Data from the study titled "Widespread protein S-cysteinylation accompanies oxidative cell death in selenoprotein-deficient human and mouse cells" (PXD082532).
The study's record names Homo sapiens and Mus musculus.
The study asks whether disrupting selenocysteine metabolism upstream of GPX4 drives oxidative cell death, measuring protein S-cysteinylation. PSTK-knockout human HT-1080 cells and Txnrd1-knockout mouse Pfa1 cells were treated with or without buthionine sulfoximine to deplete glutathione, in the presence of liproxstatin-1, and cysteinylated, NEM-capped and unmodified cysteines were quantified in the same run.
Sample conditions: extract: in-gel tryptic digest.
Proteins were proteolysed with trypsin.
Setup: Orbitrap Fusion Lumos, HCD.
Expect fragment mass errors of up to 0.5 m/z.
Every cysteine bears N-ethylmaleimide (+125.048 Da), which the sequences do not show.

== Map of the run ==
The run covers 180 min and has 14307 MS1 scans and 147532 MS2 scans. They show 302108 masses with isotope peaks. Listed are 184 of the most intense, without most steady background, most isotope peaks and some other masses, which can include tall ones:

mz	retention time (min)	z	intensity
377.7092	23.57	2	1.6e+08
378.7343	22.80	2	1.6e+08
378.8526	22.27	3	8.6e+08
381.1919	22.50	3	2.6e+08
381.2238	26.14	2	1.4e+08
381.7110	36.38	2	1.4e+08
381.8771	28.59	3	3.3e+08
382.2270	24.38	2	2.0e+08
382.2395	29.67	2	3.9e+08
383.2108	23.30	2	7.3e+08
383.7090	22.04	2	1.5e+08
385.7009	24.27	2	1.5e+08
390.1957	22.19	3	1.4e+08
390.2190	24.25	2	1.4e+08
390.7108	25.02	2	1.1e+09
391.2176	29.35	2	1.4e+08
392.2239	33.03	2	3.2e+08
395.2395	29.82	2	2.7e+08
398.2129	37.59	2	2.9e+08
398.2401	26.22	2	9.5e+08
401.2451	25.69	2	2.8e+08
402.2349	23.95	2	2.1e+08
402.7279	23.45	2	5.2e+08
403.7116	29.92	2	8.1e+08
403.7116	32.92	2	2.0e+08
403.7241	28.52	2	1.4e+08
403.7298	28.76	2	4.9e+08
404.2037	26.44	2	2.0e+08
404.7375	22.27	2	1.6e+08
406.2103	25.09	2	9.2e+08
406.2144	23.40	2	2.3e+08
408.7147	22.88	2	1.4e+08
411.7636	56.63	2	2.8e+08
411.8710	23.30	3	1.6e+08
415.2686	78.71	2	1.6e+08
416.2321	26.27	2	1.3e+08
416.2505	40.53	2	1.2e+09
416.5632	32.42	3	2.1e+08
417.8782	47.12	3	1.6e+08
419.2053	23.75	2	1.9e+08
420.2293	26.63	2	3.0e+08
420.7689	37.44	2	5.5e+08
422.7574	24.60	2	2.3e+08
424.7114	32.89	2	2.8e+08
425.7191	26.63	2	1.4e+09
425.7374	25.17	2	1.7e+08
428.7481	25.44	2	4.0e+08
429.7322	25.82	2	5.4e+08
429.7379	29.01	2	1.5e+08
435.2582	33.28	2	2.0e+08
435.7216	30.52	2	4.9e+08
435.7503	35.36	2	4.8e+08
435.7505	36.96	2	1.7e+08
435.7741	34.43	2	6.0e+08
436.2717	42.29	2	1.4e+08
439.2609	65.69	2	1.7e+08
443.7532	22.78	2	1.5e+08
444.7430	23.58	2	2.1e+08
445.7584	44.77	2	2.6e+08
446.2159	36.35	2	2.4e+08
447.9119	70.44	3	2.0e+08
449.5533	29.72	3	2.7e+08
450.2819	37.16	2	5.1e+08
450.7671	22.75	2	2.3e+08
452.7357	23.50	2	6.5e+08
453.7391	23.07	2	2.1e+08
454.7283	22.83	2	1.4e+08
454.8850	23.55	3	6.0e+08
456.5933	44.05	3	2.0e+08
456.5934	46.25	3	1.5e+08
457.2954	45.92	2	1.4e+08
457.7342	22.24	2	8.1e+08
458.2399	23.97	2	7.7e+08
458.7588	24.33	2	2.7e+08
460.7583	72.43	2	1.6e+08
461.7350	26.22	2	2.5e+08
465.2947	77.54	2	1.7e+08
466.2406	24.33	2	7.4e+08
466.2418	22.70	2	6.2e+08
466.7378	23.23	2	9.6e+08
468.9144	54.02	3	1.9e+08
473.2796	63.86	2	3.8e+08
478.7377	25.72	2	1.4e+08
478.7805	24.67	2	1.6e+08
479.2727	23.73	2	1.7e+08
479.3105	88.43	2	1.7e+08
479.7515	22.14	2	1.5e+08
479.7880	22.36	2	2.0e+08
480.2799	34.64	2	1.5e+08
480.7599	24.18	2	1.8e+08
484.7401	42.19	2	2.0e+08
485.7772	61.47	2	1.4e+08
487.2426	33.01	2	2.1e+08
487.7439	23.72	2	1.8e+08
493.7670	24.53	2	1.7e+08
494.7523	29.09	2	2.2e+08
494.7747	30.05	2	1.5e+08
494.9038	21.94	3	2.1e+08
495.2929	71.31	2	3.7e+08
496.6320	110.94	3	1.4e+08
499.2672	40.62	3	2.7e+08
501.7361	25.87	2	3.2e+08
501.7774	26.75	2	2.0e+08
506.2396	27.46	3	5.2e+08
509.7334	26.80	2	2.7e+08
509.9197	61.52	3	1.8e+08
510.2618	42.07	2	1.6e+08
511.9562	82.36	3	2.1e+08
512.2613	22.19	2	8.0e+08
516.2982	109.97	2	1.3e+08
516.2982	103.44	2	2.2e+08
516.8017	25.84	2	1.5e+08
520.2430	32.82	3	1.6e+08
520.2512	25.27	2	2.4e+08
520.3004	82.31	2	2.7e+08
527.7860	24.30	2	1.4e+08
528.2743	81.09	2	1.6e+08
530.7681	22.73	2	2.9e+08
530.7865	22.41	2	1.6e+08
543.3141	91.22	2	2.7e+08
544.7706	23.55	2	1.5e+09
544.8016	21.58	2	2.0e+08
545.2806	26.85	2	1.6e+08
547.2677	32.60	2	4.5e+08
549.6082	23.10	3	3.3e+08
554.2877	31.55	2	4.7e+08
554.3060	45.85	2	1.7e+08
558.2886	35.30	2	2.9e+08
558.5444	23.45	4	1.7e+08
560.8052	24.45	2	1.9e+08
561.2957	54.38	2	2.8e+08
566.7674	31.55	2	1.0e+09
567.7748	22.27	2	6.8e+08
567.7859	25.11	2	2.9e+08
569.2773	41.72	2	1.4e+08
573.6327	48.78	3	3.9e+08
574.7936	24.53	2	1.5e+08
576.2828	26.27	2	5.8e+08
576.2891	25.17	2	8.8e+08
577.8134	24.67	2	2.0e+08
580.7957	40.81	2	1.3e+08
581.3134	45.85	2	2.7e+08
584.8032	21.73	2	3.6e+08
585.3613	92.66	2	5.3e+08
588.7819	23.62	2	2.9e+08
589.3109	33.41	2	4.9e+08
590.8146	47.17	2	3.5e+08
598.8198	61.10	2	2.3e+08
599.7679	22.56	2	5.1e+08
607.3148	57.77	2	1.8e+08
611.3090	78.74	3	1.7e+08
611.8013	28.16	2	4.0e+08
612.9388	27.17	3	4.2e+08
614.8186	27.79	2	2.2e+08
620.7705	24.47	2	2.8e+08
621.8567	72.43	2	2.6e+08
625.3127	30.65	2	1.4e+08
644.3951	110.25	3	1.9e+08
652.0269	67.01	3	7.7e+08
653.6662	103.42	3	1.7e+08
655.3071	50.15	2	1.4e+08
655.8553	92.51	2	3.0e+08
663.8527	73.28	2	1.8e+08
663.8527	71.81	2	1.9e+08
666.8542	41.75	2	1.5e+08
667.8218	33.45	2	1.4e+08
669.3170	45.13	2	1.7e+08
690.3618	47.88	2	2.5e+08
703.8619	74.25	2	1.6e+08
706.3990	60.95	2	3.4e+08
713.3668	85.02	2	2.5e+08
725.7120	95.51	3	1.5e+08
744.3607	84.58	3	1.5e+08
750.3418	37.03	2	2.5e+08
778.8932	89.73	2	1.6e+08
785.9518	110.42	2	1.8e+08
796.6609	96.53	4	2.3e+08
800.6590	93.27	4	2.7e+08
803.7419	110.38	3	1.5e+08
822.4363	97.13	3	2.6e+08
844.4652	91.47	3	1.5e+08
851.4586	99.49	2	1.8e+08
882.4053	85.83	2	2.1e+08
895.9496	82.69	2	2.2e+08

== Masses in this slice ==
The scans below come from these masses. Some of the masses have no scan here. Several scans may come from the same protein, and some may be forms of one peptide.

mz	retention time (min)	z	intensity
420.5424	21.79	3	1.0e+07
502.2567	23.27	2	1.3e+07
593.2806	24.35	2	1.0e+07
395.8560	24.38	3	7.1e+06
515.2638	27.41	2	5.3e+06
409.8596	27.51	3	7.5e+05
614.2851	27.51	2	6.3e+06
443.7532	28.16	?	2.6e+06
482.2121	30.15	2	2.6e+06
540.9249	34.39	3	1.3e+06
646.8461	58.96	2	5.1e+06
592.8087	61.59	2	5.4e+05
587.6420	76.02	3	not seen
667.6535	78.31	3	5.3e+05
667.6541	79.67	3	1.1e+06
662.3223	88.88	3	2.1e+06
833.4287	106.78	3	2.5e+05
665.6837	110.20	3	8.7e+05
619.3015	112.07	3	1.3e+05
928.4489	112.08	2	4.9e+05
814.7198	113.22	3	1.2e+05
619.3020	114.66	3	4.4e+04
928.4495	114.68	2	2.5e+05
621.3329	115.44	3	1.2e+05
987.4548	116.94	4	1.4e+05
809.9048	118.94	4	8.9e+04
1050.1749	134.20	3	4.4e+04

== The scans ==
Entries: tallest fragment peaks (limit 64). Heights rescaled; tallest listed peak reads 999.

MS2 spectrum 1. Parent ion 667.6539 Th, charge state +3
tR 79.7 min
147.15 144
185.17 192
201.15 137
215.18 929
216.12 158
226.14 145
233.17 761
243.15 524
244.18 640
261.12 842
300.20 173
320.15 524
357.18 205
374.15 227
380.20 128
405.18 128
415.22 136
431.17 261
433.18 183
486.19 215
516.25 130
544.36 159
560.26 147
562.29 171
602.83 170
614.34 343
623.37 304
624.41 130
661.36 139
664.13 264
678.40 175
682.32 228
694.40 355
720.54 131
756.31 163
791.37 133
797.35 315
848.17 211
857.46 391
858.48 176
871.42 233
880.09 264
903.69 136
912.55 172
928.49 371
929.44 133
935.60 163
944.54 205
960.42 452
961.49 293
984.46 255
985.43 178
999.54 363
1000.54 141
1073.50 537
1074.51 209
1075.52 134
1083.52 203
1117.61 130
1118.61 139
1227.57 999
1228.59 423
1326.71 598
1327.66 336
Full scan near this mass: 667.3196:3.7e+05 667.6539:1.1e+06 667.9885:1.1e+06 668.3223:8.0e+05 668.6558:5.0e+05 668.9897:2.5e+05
Fragment assignments: y10 1227.57 | a2 215.18 | y2 244.18 | y11 1326.71 | b9 1073.50 | b2 243.15 | y10 iso1 1228.59 | y7 857.46 | y8 928.49 | y9 999.54 | y6 694.40 | y10 2+ 614.34 | y11 iso1 1327.66 | y5 623.37 | y11 2+ 664.13 | y15 2+ 880.09 | b8-H2O 984.46 | y4 486.19 | b9 iso1 1074.51 | y16 2+ 944.54 | y3 357.18 | b8-H2O iso1 985.43 | y7 iso1 858.48 | b3 300.20 | b5 562.29 | y16-H2O 2+ 935.60 | b7-H2O 756.31 | y2-H2O or b2-NH3 226.14 | y1 147.15 | y9 iso1 1000.54 | b4 415.22 | y8 iso1 929.44 | y12 2+ 720.54 | y5 iso1 624.41
Candidate: IEGDM(ox)IVCAAYAHELPK
Conf.: 99%

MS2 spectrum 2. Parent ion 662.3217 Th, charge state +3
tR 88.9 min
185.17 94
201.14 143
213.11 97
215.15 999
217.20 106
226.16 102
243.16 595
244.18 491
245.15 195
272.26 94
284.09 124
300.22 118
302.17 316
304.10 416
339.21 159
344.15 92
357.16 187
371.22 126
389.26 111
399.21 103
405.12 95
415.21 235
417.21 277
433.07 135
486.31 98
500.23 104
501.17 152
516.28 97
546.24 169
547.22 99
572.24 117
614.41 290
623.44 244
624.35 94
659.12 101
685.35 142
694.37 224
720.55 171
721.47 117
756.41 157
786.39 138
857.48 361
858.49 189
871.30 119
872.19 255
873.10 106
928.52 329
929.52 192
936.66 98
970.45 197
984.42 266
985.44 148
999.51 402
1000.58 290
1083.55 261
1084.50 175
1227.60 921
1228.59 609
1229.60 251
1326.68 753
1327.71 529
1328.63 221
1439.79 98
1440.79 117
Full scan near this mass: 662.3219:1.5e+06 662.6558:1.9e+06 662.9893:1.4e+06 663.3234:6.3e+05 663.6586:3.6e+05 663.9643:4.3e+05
Against scan 1, the neutral mass is about 16.00 Da lighter. The peaks in common include scan 1's y6, y7, y8, y9, y10, y10 2+, y11 and y12 2+. Shifted by that mass, divided by the ion's charge: scan 1's b5 to 546.24, y15 2+ to 872.19, y16 2+ to 936.66.
Fragment assignments: a2 215.15 | y10 1227.60 | y11 1326.68 | y10 iso1 1228.59 | b2 243.16 | y11 iso1 1327.71 | y2 244.18 | y9 999.51 | y7 857.48 | y8 928.52 | y9 iso1 1000.58 | y10 2+ 614.41 | y15 2+ 872.19 | y5 623.44 | b4 415.21 | y6 694.37 | y8 iso1 929.52 | y7 iso1 858.49 | y3 357.16 | y12 2+ 720.55 | b5 546.24 | b3 300.22 | y9 2+ 500.23 | y2-H2O or b2-NH3 226.16 | y4 486.31 | y12 1439.79 | y16 2+ 936.66 | y5 iso1 624.35 | a3 272.26
Candidate: IEGDMIVCAAYAHELPK
Conf.: 99%

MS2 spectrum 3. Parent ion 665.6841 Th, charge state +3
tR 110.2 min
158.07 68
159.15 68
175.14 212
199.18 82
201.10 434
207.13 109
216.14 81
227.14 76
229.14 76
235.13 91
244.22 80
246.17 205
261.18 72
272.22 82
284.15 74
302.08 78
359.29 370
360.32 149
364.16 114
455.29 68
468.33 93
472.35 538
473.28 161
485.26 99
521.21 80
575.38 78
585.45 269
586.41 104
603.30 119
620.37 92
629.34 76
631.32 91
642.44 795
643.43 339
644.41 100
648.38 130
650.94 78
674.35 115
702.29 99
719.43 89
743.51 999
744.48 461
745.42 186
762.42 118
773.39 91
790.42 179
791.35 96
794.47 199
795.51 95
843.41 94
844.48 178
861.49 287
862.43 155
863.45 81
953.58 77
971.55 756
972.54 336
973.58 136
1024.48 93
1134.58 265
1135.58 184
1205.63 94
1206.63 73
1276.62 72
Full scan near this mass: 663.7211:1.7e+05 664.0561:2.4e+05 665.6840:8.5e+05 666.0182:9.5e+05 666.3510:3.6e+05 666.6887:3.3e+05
Fragment assignments: y7 743.51 | y6 642.44 | y8 971.55 | y4 472.35 | y7 iso1 744.48 | y3 359.29 | y6 iso1 643.43 | y8 iso1 972.54 | b9 861.49 | y5 585.45 | y9 1134.58 | y1 175.14 | y2 246.17 | y9 iso1 1135.58 | b8 790.42 | b9-NH3 844.48 | y4 iso1 473.28 | b9 iso1 862.43 | b6 648.38 | y10 2+ 603.30 | b14 2+ or a8 762.42 | y12 2+ 674.35 | y5 iso1 586.41 | b5 485.26 | b7-NH3 702.29 | b8 iso1 791.35 | b9-H2O 843.41 | y10 1205.63 | b5-NH3 468.33 | b10 1024.48 | a6 620.37 | b8-NH3 773.39 | b6-NH3 631.32 | b7 719.43 | y8-H2O 953.58 | y2-NH3 229.14 | y10 iso1 1206.63 | y11 1276.62 | y1-NH3 158.07 | y4-NH3 455.29
Candidate: VGLTNYAAAYCTGLLLAR
Conf.: 99%

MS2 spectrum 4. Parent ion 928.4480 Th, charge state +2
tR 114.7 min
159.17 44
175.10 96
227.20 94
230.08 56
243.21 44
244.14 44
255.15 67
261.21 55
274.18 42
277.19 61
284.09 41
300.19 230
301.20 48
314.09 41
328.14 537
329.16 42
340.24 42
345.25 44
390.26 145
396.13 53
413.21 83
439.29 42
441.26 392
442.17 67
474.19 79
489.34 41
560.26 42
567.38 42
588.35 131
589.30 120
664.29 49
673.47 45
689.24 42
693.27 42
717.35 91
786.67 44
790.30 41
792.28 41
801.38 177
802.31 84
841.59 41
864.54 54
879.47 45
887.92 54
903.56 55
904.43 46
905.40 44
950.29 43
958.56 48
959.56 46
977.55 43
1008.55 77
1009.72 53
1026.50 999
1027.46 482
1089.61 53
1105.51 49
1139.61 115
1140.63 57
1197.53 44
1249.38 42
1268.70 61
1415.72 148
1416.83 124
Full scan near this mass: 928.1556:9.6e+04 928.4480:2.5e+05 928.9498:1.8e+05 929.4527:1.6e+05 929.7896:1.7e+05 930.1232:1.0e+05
Fragment assignments: y10 1026.50 | b2 328.14 | y10 iso1 1027.46 | b3 441.26 | a2 300.19 | y7 801.38 | y13 1415.72 | b4 588.35 | y13 iso1 1416.83 | y5 589.30 | y11 1139.61 | y1 175.10 | b5 717.35 | y7 iso1 802.31 | a3 413.21 | y4 474.19 | y10-H2O 1008.55 | b3 iso1 442.17 | y12 1268.70 | y11 iso1 1140.63 | y10-H2O iso1 1009.72 | y3 345.25 | y2 274.18 | a4 560.26
Candidate: CVIFEIPGAPDDEAVR
Conf.: 99%

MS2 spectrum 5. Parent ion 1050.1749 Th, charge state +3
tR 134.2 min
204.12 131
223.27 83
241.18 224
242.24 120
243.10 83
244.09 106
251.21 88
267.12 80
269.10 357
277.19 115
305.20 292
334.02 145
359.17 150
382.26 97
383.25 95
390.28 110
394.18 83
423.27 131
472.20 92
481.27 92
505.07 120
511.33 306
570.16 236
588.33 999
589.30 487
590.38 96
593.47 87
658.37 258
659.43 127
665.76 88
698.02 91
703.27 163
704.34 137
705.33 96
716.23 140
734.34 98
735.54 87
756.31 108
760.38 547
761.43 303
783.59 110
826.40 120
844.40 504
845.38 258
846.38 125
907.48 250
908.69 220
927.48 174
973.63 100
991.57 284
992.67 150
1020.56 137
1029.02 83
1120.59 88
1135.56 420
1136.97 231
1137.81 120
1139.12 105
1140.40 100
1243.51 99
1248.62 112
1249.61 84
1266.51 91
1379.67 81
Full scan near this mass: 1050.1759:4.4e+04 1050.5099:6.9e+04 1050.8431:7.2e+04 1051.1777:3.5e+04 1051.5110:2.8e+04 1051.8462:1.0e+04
Fragment assignments: y6 588.33 | y8 760.38 | b7 844.40 | y6 iso1 589.30 | y11 1135.56 | b2 269.10 | b4 511.33 | y8 iso1 761.43 | y3 305.20 | b8 991.57 | b7 iso1 845.38 | b5 658.37 | y9 907.48 | a2 241.18 | y7 703.27 | b8 iso1 992.67 | y10 1020.56 | y2 204.12 | b5 iso1 659.43 | b7-H2O 826.40 | y12 1248.62 | b3 382.26 | b10 1266.51 | b2-H2O 251.21 | b9-H2O 1120.59 | b11 1379.67
Candidate: (ac)-ILLEM(ox)GEFFQIQDDYLDLFGDPSVTGK
Conf.: 80%

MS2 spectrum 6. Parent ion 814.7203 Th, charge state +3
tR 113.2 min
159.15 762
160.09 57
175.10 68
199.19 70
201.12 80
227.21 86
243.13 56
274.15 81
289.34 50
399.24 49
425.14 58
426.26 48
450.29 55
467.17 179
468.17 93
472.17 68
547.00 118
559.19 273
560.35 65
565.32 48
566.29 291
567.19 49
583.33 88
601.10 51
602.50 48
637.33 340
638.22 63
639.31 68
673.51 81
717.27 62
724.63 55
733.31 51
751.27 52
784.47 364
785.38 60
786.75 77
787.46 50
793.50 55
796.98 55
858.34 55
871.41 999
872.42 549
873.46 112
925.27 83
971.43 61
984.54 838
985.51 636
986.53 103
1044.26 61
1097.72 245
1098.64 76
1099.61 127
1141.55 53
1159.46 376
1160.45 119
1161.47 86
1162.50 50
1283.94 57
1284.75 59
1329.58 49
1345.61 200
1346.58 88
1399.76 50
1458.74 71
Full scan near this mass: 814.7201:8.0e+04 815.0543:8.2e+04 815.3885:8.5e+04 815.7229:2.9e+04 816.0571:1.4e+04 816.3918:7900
Fragment assignments: y7 871.41 | y8 984.54 | imm. W 159.15 | y8 iso1 985.51 | y7 iso1 872.42 | b12 1159.46 | y6 784.47 | y5 637.33 | y4 566.29 | y9 1097.72 | b13 1345.61 | y3 467.17 | y20-H2O 2+ 1099.61 | b12 iso1 1160.45 | b13 iso1 1346.58 | b6-H2O 583.33 | b2 227.21 | b13 2+ 673.51 | y9 iso1 1098.64 | b14 1458.74 | a2 199.19 | y1 175.10 | y5 iso1 638.22 | y6 iso1 785.38 | b4-H2O 425.14 | y3-NH3 450.29 | b12-H2O 1141.55 | b8-H2O 751.27 | y4 iso1 567.19
Candidate: EPSEGTPASSTDWLLSFAVYER
Conf.: 99%

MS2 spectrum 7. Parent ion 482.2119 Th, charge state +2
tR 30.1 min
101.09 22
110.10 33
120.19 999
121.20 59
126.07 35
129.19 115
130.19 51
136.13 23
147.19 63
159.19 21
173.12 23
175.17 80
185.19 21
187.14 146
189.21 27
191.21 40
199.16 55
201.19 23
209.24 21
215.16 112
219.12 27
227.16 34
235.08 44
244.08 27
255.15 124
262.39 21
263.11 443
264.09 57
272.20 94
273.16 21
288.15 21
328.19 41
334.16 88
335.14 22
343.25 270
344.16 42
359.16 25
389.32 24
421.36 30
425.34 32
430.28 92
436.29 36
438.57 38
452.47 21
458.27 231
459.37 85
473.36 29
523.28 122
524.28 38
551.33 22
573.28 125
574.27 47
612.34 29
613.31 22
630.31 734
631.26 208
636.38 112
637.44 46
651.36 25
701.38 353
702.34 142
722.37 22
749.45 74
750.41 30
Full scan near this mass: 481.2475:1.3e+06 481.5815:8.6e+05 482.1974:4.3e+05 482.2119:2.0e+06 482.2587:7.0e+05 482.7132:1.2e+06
Fragment assignments: -
Candidate: no peptide assigned

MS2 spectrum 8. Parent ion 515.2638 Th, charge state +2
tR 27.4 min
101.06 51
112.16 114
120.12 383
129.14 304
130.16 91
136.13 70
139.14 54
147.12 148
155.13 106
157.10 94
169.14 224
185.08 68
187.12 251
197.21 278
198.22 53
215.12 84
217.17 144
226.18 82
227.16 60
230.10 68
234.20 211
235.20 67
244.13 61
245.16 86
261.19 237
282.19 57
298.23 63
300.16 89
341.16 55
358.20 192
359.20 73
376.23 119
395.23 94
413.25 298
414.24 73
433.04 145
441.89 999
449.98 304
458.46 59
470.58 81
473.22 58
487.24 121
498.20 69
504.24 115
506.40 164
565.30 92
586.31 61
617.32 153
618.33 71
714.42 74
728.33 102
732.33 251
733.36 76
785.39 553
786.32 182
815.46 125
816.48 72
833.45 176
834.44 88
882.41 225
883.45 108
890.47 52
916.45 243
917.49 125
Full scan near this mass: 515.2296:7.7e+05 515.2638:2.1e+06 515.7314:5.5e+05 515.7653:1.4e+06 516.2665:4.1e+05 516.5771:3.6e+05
Fragment assignments: y1-H2O 129.14 | b4 413.25 | b2 197.21 | y6 732.33 | y2 261.19 | a2 169.14 | y3-H2O 358.20 | y7 833.45 | parent-H2O 2+ 506.40 | y5 617.32 | y1 147.12 | y7-H2O 815.46 | y4-NH3 487.24 | y3 376.23 | y4 504.24 | a1 112.16 | b4-H2O 395.23 | y7 iso1 834.44 | y6 iso1 733.36 | y6-H2O 714.42 | b4 iso1 414.24 | y5 iso1 618.33 | b3 298.23 | y2-NH3 244.13 | y8 890.47
Candidate: (+26)-IGTDIQDNK
Conf.: 85%

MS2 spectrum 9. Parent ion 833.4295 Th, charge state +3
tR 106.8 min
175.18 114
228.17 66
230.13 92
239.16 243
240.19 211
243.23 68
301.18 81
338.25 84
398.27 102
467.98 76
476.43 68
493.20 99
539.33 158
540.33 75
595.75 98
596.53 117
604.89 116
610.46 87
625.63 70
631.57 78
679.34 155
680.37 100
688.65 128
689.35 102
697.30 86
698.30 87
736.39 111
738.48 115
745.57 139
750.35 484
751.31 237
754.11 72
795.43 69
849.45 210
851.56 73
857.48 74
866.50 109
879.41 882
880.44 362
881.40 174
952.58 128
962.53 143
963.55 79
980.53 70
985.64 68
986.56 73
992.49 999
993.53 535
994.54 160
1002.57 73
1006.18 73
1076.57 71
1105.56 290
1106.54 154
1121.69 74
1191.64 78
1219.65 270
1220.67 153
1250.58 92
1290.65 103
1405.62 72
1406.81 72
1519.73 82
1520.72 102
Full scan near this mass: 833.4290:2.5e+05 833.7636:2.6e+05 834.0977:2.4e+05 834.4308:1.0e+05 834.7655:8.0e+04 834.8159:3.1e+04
Fragment assignments: y7 992.49 | y6 879.41 | y7 iso1 993.53 | y5 750.35 | y6 iso1 880.44 | y8 1105.56 | y9 1219.65 | b2-H2O 239.16 | y5 iso1 751.31 | b9-NH3 849.45 | a6 539.33 | y4 679.34 | y8 iso1 1106.54 | y9 iso1 1220.67 | b10-NH3 962.53 | b12 2+ 604.89 | y1 175.18 | b9 866.50 | y10 1290.65 | b8 2+ 398.27 | b5-NH3 493.20 | b12-H2O 2+ 595.75 | y9 2+ 610.46 | b14 2+ 697.30 | y2 338.25 | y12 1519.73 | b10-NH3 iso1 963.55 | b13-H2O 2+ 631.57 | b12-NH3 1191.64 | y20 2+ 1121.69 | y11 1405.62 | b15 2+ 754.11 | y11 iso1 1406.81 | b11-NH3 1076.57 | b8 795.43
Candidate: QKPGVGLDAINDANLLEACIYR
Conf.: 99%

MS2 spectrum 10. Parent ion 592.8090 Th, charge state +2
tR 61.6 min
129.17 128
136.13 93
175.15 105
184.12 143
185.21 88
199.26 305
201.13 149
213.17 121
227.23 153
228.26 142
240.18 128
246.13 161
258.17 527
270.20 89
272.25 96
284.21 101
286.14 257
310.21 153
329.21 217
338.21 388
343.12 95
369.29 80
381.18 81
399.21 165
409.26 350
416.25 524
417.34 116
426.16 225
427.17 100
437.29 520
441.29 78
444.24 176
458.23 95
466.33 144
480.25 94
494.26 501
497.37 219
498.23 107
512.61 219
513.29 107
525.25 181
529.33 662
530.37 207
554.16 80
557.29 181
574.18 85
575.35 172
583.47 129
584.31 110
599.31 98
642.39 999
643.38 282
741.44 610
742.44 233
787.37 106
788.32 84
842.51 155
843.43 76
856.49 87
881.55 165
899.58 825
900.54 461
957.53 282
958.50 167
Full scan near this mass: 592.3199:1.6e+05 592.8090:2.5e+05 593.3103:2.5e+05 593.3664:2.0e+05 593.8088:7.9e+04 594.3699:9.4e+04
Fragment assignments: y6 642.39 | y9 899.58 | y5 529.33 | y7 741.44 | a2 258.17 | y4 416.25 | y9 iso1 900.54 | y6 iso1 643.38 | b2 286.14 | y7 iso1 742.44 | b4-H2O 426.16 | y3 329.21 | y5 iso1 530.37 | b5-H2O 525.25 | b4 444.24 | y4-NH3 399.21 | y9-H2O 881.55 | y8 842.51 | y4 iso1 417.34 | y1 175.15 | y2 272.25 | b3 343.12 | b8 856.49 | y9-H2O 2+ 441.29 | y8 iso1 843.43
Candidate: GCGTVLLSGPR
Conf.: 99%

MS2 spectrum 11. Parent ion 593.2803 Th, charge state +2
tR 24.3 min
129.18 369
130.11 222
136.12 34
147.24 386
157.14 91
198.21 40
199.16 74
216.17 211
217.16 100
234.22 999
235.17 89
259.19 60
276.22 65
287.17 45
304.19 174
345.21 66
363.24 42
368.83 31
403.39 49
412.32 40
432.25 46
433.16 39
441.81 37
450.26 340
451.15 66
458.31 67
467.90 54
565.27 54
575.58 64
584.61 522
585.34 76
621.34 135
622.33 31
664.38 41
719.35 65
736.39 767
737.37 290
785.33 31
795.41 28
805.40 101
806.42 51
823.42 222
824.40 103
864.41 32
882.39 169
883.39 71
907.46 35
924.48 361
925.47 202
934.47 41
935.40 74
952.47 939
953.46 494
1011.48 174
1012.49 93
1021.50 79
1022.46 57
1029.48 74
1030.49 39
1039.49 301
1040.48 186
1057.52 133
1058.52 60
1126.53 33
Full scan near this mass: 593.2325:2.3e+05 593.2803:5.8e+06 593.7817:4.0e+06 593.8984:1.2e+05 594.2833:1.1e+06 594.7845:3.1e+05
Fragment assignments: y2 234.22 | b8 952.47 | b6 736.39 | parent-H2O 2+ 584.61 | b8 iso1 953.46 | y1 147.24 | a1 129.18 | y4 450.26 | b9 1039.49 | b6 iso1 737.37 | b7 823.42 | y2-H2O 216.17 | b9 iso1 1040.48 | b2 304.19 | y9-H2O or a9 1011.48 | y8 882.39 | b5 621.34 | b7 iso1 824.40 | b7-H2O 805.40 | b9-H2O 1021.50 | y9 1029.48 | b8-NH3 935.40 | y8 iso1 883.39 | b4 458.31 | y4 iso1 451.15 | y3-H2O 345.21 | a2 276.22 | b6-NH3 719.35 | y5 565.27 | y4-H2O 432.25 | b2-NH3 287.17 | y3 363.24 | b8-H2O 934.47 | y9 iso1 1030.49 | y8 2+ 441.81 | imm. Y 136.12 | y8-H2O 864.41 | b5 iso1 622.33 | y7 785.33 | a7 795.41
Candidate: RFPGYDSESK
Conf.: 99%

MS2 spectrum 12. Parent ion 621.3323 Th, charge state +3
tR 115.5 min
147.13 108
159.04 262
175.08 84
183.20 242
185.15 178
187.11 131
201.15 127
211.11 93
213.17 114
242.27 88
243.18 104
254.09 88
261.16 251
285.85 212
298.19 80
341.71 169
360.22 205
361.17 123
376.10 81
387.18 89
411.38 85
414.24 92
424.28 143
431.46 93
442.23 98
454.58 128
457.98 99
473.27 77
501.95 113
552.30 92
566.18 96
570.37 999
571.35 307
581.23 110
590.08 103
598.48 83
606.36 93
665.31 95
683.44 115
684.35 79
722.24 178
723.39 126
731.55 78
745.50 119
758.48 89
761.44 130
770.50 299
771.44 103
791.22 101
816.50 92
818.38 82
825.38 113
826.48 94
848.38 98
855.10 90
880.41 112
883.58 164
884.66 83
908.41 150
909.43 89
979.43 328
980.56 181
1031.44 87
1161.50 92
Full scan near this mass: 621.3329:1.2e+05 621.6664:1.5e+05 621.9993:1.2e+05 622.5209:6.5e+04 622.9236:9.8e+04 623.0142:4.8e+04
Fragment assignments: y5 570.37 | b9 979.43 | y5 iso1 571.35 | y7 770.50 | imm. W 159.04 | y2 or b2 261.16 | y5 2+ 285.85 | y3 360.22 | b9 iso1 980.56 | b7 722.24 | y8 883.58 | b8 908.41 | y6 683.44 | b11-H2O 2+ 581.23 | y1 147.13 | y2-H2O or b2-H2O 243.18 | y7 iso1 771.44 | y8 2+ 442.23 | b6 665.31 | b11-H2O 1161.50 | b8 iso1 909.43 | y8 iso1 884.66 | b3 376.10 | y4 473.27
Candidate: YPDFAAGWALSIPLVNK
Conf.: 99%

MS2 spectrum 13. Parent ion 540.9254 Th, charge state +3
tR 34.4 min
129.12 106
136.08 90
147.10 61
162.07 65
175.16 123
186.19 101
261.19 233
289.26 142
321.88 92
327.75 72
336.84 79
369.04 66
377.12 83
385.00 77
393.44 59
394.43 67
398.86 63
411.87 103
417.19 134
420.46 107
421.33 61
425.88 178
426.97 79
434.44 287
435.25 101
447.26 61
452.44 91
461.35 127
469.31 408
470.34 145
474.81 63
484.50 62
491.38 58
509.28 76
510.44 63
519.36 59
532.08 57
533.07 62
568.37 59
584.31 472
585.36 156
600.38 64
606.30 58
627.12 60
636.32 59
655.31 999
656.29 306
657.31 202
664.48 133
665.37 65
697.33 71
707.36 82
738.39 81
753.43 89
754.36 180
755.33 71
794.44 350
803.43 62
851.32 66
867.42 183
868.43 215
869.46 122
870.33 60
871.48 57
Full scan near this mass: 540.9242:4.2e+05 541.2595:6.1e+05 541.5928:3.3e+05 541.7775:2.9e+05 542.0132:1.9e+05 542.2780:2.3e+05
Fragment assignments: y5 655.31 | y4 584.31 | y3 469.31 | y5 iso1 656.29 | b7 2+ 434.44 | y7 868.43 | b7 867.42 | y6 754.36 | y4 iso1 585.36 | y3 iso1 470.34 | y1 175.16 | y7 iso1 869.46 | imm. Y 136.08 | b6 753.43 | y6 iso1 755.33 | b8-H2O 2+ 474.81 | b9 2+ 519.36 | b4 568.37
Candidate: (ac)-KHIM(ox)GQNVADYMR
Conf.: 30%
Also possible: K(ac)HIM(ox)GQNVADYMR - 20%

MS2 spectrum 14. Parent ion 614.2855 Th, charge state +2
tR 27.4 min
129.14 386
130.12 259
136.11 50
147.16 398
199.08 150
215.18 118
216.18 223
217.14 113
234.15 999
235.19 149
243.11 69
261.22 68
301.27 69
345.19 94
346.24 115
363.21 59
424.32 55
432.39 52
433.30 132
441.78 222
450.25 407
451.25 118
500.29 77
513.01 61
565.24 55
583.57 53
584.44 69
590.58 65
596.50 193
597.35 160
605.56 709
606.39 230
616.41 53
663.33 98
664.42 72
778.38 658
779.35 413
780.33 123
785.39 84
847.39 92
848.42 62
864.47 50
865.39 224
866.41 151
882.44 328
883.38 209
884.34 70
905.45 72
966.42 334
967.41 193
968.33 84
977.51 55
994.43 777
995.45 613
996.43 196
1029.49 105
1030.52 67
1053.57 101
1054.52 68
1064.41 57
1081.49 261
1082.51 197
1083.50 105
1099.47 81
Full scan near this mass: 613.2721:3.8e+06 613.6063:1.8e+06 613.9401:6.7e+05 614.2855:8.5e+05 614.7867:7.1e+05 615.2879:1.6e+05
Compared with scan 11, this peptide measures about 42.01 Da heavier. Shared peaks include scan 11's y2, y3, y4, y5, y7, y8, y8 2+ and y9. Shifted by that mass: scan 11's b2 to 346.24, b4 to 500.29, b5 to 663.33, b6 to 778.38, b7 to 865.39.
Fragment assignments: y2 234.15 | b8 994.43 | parent-H2O 2+ 605.56 | b6 778.38 | b8 iso1 995.45 | b6 iso1 779.35 | y4 450.25 | y1 147.16 | y1-H2O 129.14 | y8 882.44 | b9 1081.49 | b7 865.39 | y2-H2O 216.18 | y8 2+ 441.78 | y8 iso1 883.38 | b9 iso1 1082.51 | b7 iso1 866.41 | b1 199.08 | y4 iso1 451.25 | b2 346.24 | y9 1029.49 | b5 663.33 | y3-H2O 345.19 | b7-H2O 847.39 | y7 785.39 | b4 500.29 | y9 iso1 1030.52 | y3 363.21 | b9-NH3 1064.41 | b8-NH3 977.51 | y5 565.24 | y8-H2O 864.47 | imm. Y 136.11
Candidate: (ac)-RFPGYDSESK
Conf.: 90%

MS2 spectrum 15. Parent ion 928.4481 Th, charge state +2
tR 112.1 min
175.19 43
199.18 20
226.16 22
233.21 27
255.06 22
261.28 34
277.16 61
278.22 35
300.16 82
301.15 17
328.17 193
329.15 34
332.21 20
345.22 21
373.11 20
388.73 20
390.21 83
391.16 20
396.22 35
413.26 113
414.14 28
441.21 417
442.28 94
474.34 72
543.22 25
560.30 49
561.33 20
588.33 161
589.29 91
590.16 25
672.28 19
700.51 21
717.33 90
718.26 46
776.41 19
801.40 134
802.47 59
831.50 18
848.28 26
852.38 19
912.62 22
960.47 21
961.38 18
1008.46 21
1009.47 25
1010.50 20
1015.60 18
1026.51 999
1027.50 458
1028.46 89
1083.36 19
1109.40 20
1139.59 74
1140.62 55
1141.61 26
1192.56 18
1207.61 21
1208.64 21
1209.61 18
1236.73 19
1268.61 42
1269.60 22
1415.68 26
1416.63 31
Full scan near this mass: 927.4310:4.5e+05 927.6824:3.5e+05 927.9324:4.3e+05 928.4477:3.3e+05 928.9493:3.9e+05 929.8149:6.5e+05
The same precursor as scan 4, but 3 min earlier. Shared peaks include scan 4's y3, y4, y5, y7, y10, y11, y12 and y13.
Fragment assignments: y10 1026.51 | y10 iso1 1027.50 | b3 441.21 | b2 328.17 | b4 588.33 | y7 801.40 | a3 413.26 | b3 iso1 442.28 | y5 589.29 | b5 717.33 | a2 300.16 | y11 1139.59 | y4 474.34 | y11 iso1 1140.62 | a4 560.30 | b5 iso1 718.26 | y1 175.19 | y12 1268.61 | y13 1415.68 | y5 iso1 590.16 | y10-NH3 1009.47 | y12 iso1 1269.60 | y3 345.22 | y10-H2O 1008.46 | y10-NH3 iso1 1010.50
Candidate: CVIFEIPGAPDDEAVR
Conf.: 99%

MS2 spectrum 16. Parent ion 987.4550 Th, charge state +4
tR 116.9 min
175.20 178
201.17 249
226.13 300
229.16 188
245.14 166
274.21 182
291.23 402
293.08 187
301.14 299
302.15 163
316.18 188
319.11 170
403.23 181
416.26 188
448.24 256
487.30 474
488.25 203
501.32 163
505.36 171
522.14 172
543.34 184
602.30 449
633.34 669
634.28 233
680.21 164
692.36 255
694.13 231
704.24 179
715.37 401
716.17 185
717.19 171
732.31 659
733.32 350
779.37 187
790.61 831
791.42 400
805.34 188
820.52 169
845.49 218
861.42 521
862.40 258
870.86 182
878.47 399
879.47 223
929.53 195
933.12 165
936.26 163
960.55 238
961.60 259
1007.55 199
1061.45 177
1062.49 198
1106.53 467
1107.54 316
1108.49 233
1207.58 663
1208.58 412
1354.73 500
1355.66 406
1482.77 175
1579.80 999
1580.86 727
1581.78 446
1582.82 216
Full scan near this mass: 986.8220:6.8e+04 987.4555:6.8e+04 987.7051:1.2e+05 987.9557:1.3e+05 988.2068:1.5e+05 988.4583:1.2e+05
Fragment assignments: y14 1579.80 | y14 2+ 790.61 | y14 iso1 1580.86 | b5 633.34 | y10 1207.58 | b6 732.31 | b7 861.42 | y11 1354.73 | y5 487.30 | y9 1106.53 | y6 602.30 | y10 iso1 1208.58 | y11 iso1 1355.66 | a2 291.23 | y7 715.37 | y8 878.47 | b6 iso1 733.32 | y9 iso1 1107.54 | b2-H2O 301.14 | b7 iso1 862.40 | b3 448.24 | b8 960.55 | b5 iso1 634.28 | y8 iso1 879.47 | y5 iso1 488.25 | y4 416.26 | y2-NH3 229.16 | y1 175.20 | b9 1061.45 | y13 1482.77 | b4 505.36 | b2 319.11 | b14 2+ 820.52
Candidate: (ac)-IYEGQVEVTGDEYNVESIDGQPGAFTCYLDAGLAR
Conf.: 85%

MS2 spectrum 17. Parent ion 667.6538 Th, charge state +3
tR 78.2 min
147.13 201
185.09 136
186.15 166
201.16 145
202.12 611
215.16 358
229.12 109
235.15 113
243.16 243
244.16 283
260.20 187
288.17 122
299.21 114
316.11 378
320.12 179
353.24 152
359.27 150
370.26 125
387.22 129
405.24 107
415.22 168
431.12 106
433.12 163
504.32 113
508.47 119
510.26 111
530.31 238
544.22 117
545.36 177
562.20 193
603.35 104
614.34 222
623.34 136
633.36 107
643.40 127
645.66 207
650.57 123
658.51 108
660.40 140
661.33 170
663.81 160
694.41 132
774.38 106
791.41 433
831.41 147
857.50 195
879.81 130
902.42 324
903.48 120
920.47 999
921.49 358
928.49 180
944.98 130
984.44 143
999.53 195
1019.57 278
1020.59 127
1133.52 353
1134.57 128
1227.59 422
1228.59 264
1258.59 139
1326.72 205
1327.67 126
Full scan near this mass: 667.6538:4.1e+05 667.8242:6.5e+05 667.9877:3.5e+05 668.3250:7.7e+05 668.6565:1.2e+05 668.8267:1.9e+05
The same precursor as scan 1. Shared peaks include scan 1's y6, y7, y8, y9, y10, y10 2+, y11 and y11 2+.
Fragment assignments: y10 1227.59 | a2 215.16 | y2 244.16 | y10 iso1 1228.59 | b2 243.16 | y10 2+ 614.34 | y11 1326.72 | y1 147.13 | y9 999.53 | y7 857.50 | b5 562.20 | y8 928.49 | b4 415.22 | y11 2+ 663.81 | b8-H2O 984.44 | y5 623.34 | y6 694.41 | y15 2+ or b15 2+ 879.81 | a4 387.22 | y11 iso1 1327.67 | b5-H2O 544.22 | b7 774.38
Candidate: IEGDM(ox)IVCAAYAHELPK
Conf.: 99%

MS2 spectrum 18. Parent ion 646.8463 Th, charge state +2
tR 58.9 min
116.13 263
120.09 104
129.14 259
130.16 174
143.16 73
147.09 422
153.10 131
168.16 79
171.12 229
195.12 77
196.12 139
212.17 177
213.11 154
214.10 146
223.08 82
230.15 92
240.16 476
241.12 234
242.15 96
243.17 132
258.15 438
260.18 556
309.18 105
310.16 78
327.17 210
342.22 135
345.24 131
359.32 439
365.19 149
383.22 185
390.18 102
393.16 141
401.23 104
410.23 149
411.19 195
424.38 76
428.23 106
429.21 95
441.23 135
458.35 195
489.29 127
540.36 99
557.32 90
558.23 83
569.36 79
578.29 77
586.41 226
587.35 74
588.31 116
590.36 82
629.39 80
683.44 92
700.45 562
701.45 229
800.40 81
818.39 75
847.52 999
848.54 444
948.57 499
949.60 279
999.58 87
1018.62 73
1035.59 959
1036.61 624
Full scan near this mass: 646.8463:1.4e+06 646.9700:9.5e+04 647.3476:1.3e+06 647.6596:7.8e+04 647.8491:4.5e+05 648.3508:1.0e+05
Fragment assignments: y7 847.52 | y9 1035.59 | y9 iso1 1036.61 | y6 700.45 | y2 260.18 | y8 948.57 | b2-H2O 240.16 | y7 iso1 848.54 | y3 359.32 | b2 258.15 | y1 147.09 | y8 iso1 949.60 | a1 116.13 | y1-H2O 129.14 | y6 iso1 701.45 | y5 586.41 | b3-H2O 327.17 | y4 458.35 | y3-NH3 342.22 | y2-NH3 243.17 | b3 345.24 | b4-H2O 428.23 | imm. F 120.09 | a2 230.15 | y6-NH3 683.44 | y5-NH3 569.36 | y7 2+ 424.38 | b7-NH3 818.39 | y5 iso1 587.35 | y9-NH3 1018.62
Candidate: (ac)-TNSTFNQVVLK
Conf.: 85%

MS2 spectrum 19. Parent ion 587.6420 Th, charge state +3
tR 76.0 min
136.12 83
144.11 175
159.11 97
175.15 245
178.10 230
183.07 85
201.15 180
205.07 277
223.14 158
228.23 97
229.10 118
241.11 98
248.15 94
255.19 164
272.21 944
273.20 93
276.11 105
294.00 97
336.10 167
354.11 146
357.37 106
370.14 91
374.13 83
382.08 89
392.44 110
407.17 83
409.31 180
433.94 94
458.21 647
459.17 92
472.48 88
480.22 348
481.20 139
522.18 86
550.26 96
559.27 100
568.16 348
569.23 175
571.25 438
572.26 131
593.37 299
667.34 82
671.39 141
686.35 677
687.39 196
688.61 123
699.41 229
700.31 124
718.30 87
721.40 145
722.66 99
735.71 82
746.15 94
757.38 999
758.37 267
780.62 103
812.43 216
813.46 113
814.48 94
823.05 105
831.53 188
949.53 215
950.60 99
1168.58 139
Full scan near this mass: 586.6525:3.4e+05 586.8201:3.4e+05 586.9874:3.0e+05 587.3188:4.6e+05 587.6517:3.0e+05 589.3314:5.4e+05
Fragment assignments: y4 480.22 | y5 593.37 | y1 175.15 | b6 699.41 | b7 812.43 | y7 949.53 | y13 2+ 831.53 | y3 409.31 | b2 201.15 | y6 721.40 | a6 671.39 | y4 iso1 481.20 | b9 1168.58 | b6 iso1 700.31 | b7 iso1 813.46 | y7 iso1 950.60 | imm. Y 136.12
Candidate: VTNRDIICQIAYAR
Conf.: 99%

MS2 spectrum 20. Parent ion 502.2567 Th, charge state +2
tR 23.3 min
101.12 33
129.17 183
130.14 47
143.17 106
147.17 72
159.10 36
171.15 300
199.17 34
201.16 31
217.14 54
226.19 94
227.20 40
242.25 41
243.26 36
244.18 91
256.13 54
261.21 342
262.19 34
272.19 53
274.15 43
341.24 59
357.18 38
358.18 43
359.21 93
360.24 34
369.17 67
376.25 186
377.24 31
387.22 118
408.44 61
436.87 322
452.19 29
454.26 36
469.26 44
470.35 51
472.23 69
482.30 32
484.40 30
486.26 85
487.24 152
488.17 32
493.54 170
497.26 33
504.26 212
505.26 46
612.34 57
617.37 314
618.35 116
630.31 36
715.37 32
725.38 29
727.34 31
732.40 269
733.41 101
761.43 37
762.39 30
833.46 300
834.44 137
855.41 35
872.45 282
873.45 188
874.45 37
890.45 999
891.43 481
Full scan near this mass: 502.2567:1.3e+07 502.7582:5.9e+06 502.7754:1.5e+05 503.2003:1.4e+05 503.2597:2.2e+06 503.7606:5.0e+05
Against scan 8, the neutral mass is about 26.01 Da lighter. Shared peaks include scan 8's y1, y2, y3, y4, y5, y6, y7 and y8. Shifted by that mass: scan 8's b2 to 171.15, b3 to 272.19, b4 to 387.22.
Fragment assignments: y8 890.45 | y8 iso1 891.43 | y2 261.21 | y8-H2O 2+ 436.87 | y5 617.37 | b2 171.15 | y7 833.46 | y8-H2O 872.45 | y6 732.40 | y4 504.26 | y3 376.25 | y1-H2O 129.17 | parent-H2O 2+ 493.54 | y4-NH3 487.24 | y7 iso1 834.44 | b4 387.22 | y5 iso1 618.35 | a2 143.17 | y6 iso1 733.41 | y3-NH3 or a4 359.21 | a3 or y2-NH3 244.18 | y4-H2O 486.26 | y1 147.17 | b4-H2O 369.17 | b3 272.19 | y4 iso1 505.26 | y4-NH3 iso1 488.17 | b5-H2O 482.30 | y3 iso1 377.24 | b7-H2O 725.38
Candidate: IGTDIQDNK
Conf.: 99%

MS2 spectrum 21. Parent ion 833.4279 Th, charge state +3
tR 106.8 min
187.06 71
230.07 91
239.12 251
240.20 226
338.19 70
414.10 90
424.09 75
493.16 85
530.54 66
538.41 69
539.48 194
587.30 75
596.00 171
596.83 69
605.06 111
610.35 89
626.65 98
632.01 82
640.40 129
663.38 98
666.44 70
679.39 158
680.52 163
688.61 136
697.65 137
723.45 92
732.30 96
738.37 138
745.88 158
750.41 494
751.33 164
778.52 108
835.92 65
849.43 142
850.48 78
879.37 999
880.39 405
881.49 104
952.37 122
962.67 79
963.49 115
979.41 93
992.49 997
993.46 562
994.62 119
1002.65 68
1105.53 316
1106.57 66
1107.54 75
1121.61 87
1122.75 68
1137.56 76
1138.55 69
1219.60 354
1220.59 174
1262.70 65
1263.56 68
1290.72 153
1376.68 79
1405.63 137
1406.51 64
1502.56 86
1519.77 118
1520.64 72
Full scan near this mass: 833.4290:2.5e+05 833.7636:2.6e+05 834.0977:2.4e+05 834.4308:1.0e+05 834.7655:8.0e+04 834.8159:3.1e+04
The same precursor as scan 9 and at about the same time. Shared peaks include scan 9's y7, y8, y9, y9 2+, y10, y11, y12 and y20 2+.
Fragment assignments: y6 879.37 | y7 992.49 | y7 iso1 993.46 | y5 750.41 | y6 iso1 880.39 | y9 1219.60 | y8 1105.53 | b2-H2O 239.12 | y9 iso1 1220.59 | b12-H2O 2+ 596.00 | y5 iso1 751.33 | b7 680.52 | y4 679.39 | y10 1290.72 | b9-NH3 849.43 | b14 2+ 697.65 | y11 1405.63 | b13 2+ 640.40 | y12 1519.77 | b12 2+ 605.06 | b7-NH3 663.38 | y5-H2O 732.30 | b10 979.41 | y9 2+ 610.35 | y20 2+ 1121.61 | b10-NH3 962.67 | b14-NH3 1376.68 | b9-NH3 iso1 850.48 | y12 iso1 1520.64 | y2 338.19 | b11-H2O 2+ 538.41 | y8 iso1 1106.57 | b13-NH3 1262.70 | y11 iso1 1406.51
Candidate: QKPGVGLDAINDANLLEACIYR
Conf.: 99%

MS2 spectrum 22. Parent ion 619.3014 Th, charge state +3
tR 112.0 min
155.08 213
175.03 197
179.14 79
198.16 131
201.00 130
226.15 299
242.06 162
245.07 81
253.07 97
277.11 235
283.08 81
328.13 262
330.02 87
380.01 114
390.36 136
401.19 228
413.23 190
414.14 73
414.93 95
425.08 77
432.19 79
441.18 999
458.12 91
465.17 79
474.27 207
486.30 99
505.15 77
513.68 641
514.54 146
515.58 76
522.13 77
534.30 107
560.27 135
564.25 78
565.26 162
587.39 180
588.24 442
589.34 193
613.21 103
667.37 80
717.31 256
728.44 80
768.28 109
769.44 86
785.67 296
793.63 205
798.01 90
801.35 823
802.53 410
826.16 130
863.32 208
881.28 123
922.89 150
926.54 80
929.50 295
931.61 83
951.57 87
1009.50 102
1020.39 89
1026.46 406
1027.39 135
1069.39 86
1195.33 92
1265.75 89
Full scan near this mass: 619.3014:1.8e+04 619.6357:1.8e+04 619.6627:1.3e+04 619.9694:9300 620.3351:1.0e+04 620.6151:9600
The same neutral mass as scan 15, in a different charge state and at about the same time. Recurring here: that scan's b2, b3, b4, b5, y1, y4, y7 and y10.
Fragment assignments: b3 441.18 | y7 801.35 | y10 2+ 513.68 | b4 588.24 | y7 iso1 802.53 | y10 1026.46 | y9 929.50 | b2 328.13 | b5 717.31 | y7 2+ 401.19 | y4 474.27 | y1 175.03 | a3 413.23 | a4 560.27 | y10 iso1 1027.39 | a1 201.00 | y9 2+ 465.17
Candidate: CVIFEIPGAPDDEAVR
Conf.: 99%

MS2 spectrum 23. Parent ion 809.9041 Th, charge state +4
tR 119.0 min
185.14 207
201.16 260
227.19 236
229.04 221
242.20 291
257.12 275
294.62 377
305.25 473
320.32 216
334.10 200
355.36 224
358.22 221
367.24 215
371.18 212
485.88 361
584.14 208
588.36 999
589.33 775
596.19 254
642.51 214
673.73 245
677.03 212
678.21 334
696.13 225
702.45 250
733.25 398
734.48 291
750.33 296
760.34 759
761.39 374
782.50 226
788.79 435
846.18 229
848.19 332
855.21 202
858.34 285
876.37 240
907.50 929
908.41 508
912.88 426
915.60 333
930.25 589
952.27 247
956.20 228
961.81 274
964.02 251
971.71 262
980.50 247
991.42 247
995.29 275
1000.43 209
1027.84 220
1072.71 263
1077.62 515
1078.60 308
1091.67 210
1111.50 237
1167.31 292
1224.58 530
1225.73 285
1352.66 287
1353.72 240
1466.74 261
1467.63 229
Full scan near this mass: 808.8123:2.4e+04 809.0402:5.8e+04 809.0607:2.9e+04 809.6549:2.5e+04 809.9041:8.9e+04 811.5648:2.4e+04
Fragment assignments: y6 588.36 | y9 907.50 | y8 760.34 | b10 1224.58 | b9 1077.62 | y9 iso1 908.41 | y3 305.25 | b15 2+ 912.88 | y6 2+ 294.62 | y8 iso1 761.39 | b9 iso1 1078.60 | b2 242.20 | b11 1352.66 | b10 iso1 1225.73 | y16-H2O 2+ 876.37 | b11 iso1 1353.72 | b14-H2O 2+ 846.18 | b3 355.36 | b11 2+ 677.03 | b14 2+ 855.21
Candidate: KILLEM(ox)GEFFQIQDDYLDLFGDPSVTGK with an M+2 precursor
Conf.: 90%

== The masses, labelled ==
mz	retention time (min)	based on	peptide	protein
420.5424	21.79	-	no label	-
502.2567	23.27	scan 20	IGTDIQDNK	FDPS
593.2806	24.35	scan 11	RFPGYDSESK	RPL5
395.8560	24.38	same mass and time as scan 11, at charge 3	RFPGYDSESK	RPL5
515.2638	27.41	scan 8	(+26)-IGTDIQDNK	FDPS
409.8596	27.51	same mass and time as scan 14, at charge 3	(ac)-RFPGYDSESK	RPL5
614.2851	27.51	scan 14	(ac)-RFPGYDSESK	RPL5
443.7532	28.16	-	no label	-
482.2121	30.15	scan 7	no label	-
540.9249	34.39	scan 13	(ac)-KHIM(ox)GQNVADYMR (only a guess)	RPL5, if the peptide is right
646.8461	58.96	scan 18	(ac)-TNSTFNQVVLK	RPL18
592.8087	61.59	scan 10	GCGTVLLSGPR	RPL18
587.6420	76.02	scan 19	VTNRDIICQIAYAR	RPL5
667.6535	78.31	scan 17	IEGDM(ox)IVCAAYAHELPK	RPL5
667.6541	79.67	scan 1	IEGDM(ox)IVCAAYAHELPK	RPL5
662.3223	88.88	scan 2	IEGDMIVCAAYAHELPK	RPL5
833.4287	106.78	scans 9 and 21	QKPGVGLDAINDANLLEACIYR	FDPS
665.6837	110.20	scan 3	VGLTNYAAAYCTGLLLAR	RPL5
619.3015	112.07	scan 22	CVIFEIPGAPDDEAVR	RBM17
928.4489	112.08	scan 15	CVIFEIPGAPDDEAVR	RBM17
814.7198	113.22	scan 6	EPSEGTPASSTDWLLSFAVYER	ITPRIP
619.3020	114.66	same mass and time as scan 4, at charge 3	CVIFEIPGAPDDEAVR	RBM17
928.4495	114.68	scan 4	CVIFEIPGAPDDEAVR	RBM17
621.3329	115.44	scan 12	YPDFAAGWALSIPLVNK	B3GLCT
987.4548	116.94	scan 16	(ac)-IYEGQVEVTGDEYNVESIDGQPGAFTCYLDAGLAR	RPL5
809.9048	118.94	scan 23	KILLEM(ox)GEFFQIQDDYLDLFGDPSVTGK with an M+2 precursor	FDPS
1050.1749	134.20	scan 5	(ac)-ILLEM(ox)GEFFQIQDDYLDLFGDPSVTGK (uncertain)	FDPS, if the peptide is right

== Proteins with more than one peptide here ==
- Scans 1, 2, 3, 11, 14, 16, 17 and 19: 5 peptides of Large ribosomal subunit protein uL18 (RPL5, P46777, Homo sapiens). These scans cover residues 55-85, 90-107, 118-152 and 179-188 of its 297 residues. Scan 13 may belong here too.
- Scans 8, 9, 20, 21 and 23: 3 peptides of Farnesyl pyrophosphate synthase (FDPS, P14324, Homo sapiens). These scans cover residues 186-207 and 296-332 of its 419 residues. Scan 5 may belong here too.
- Scans 10 and 18: 2 peptides of Large ribosomal subunit protein eL18 (RPL18, Q07020, Homo sapiens). These scans cover residues 39-49 and 133-143 of its 188 residues.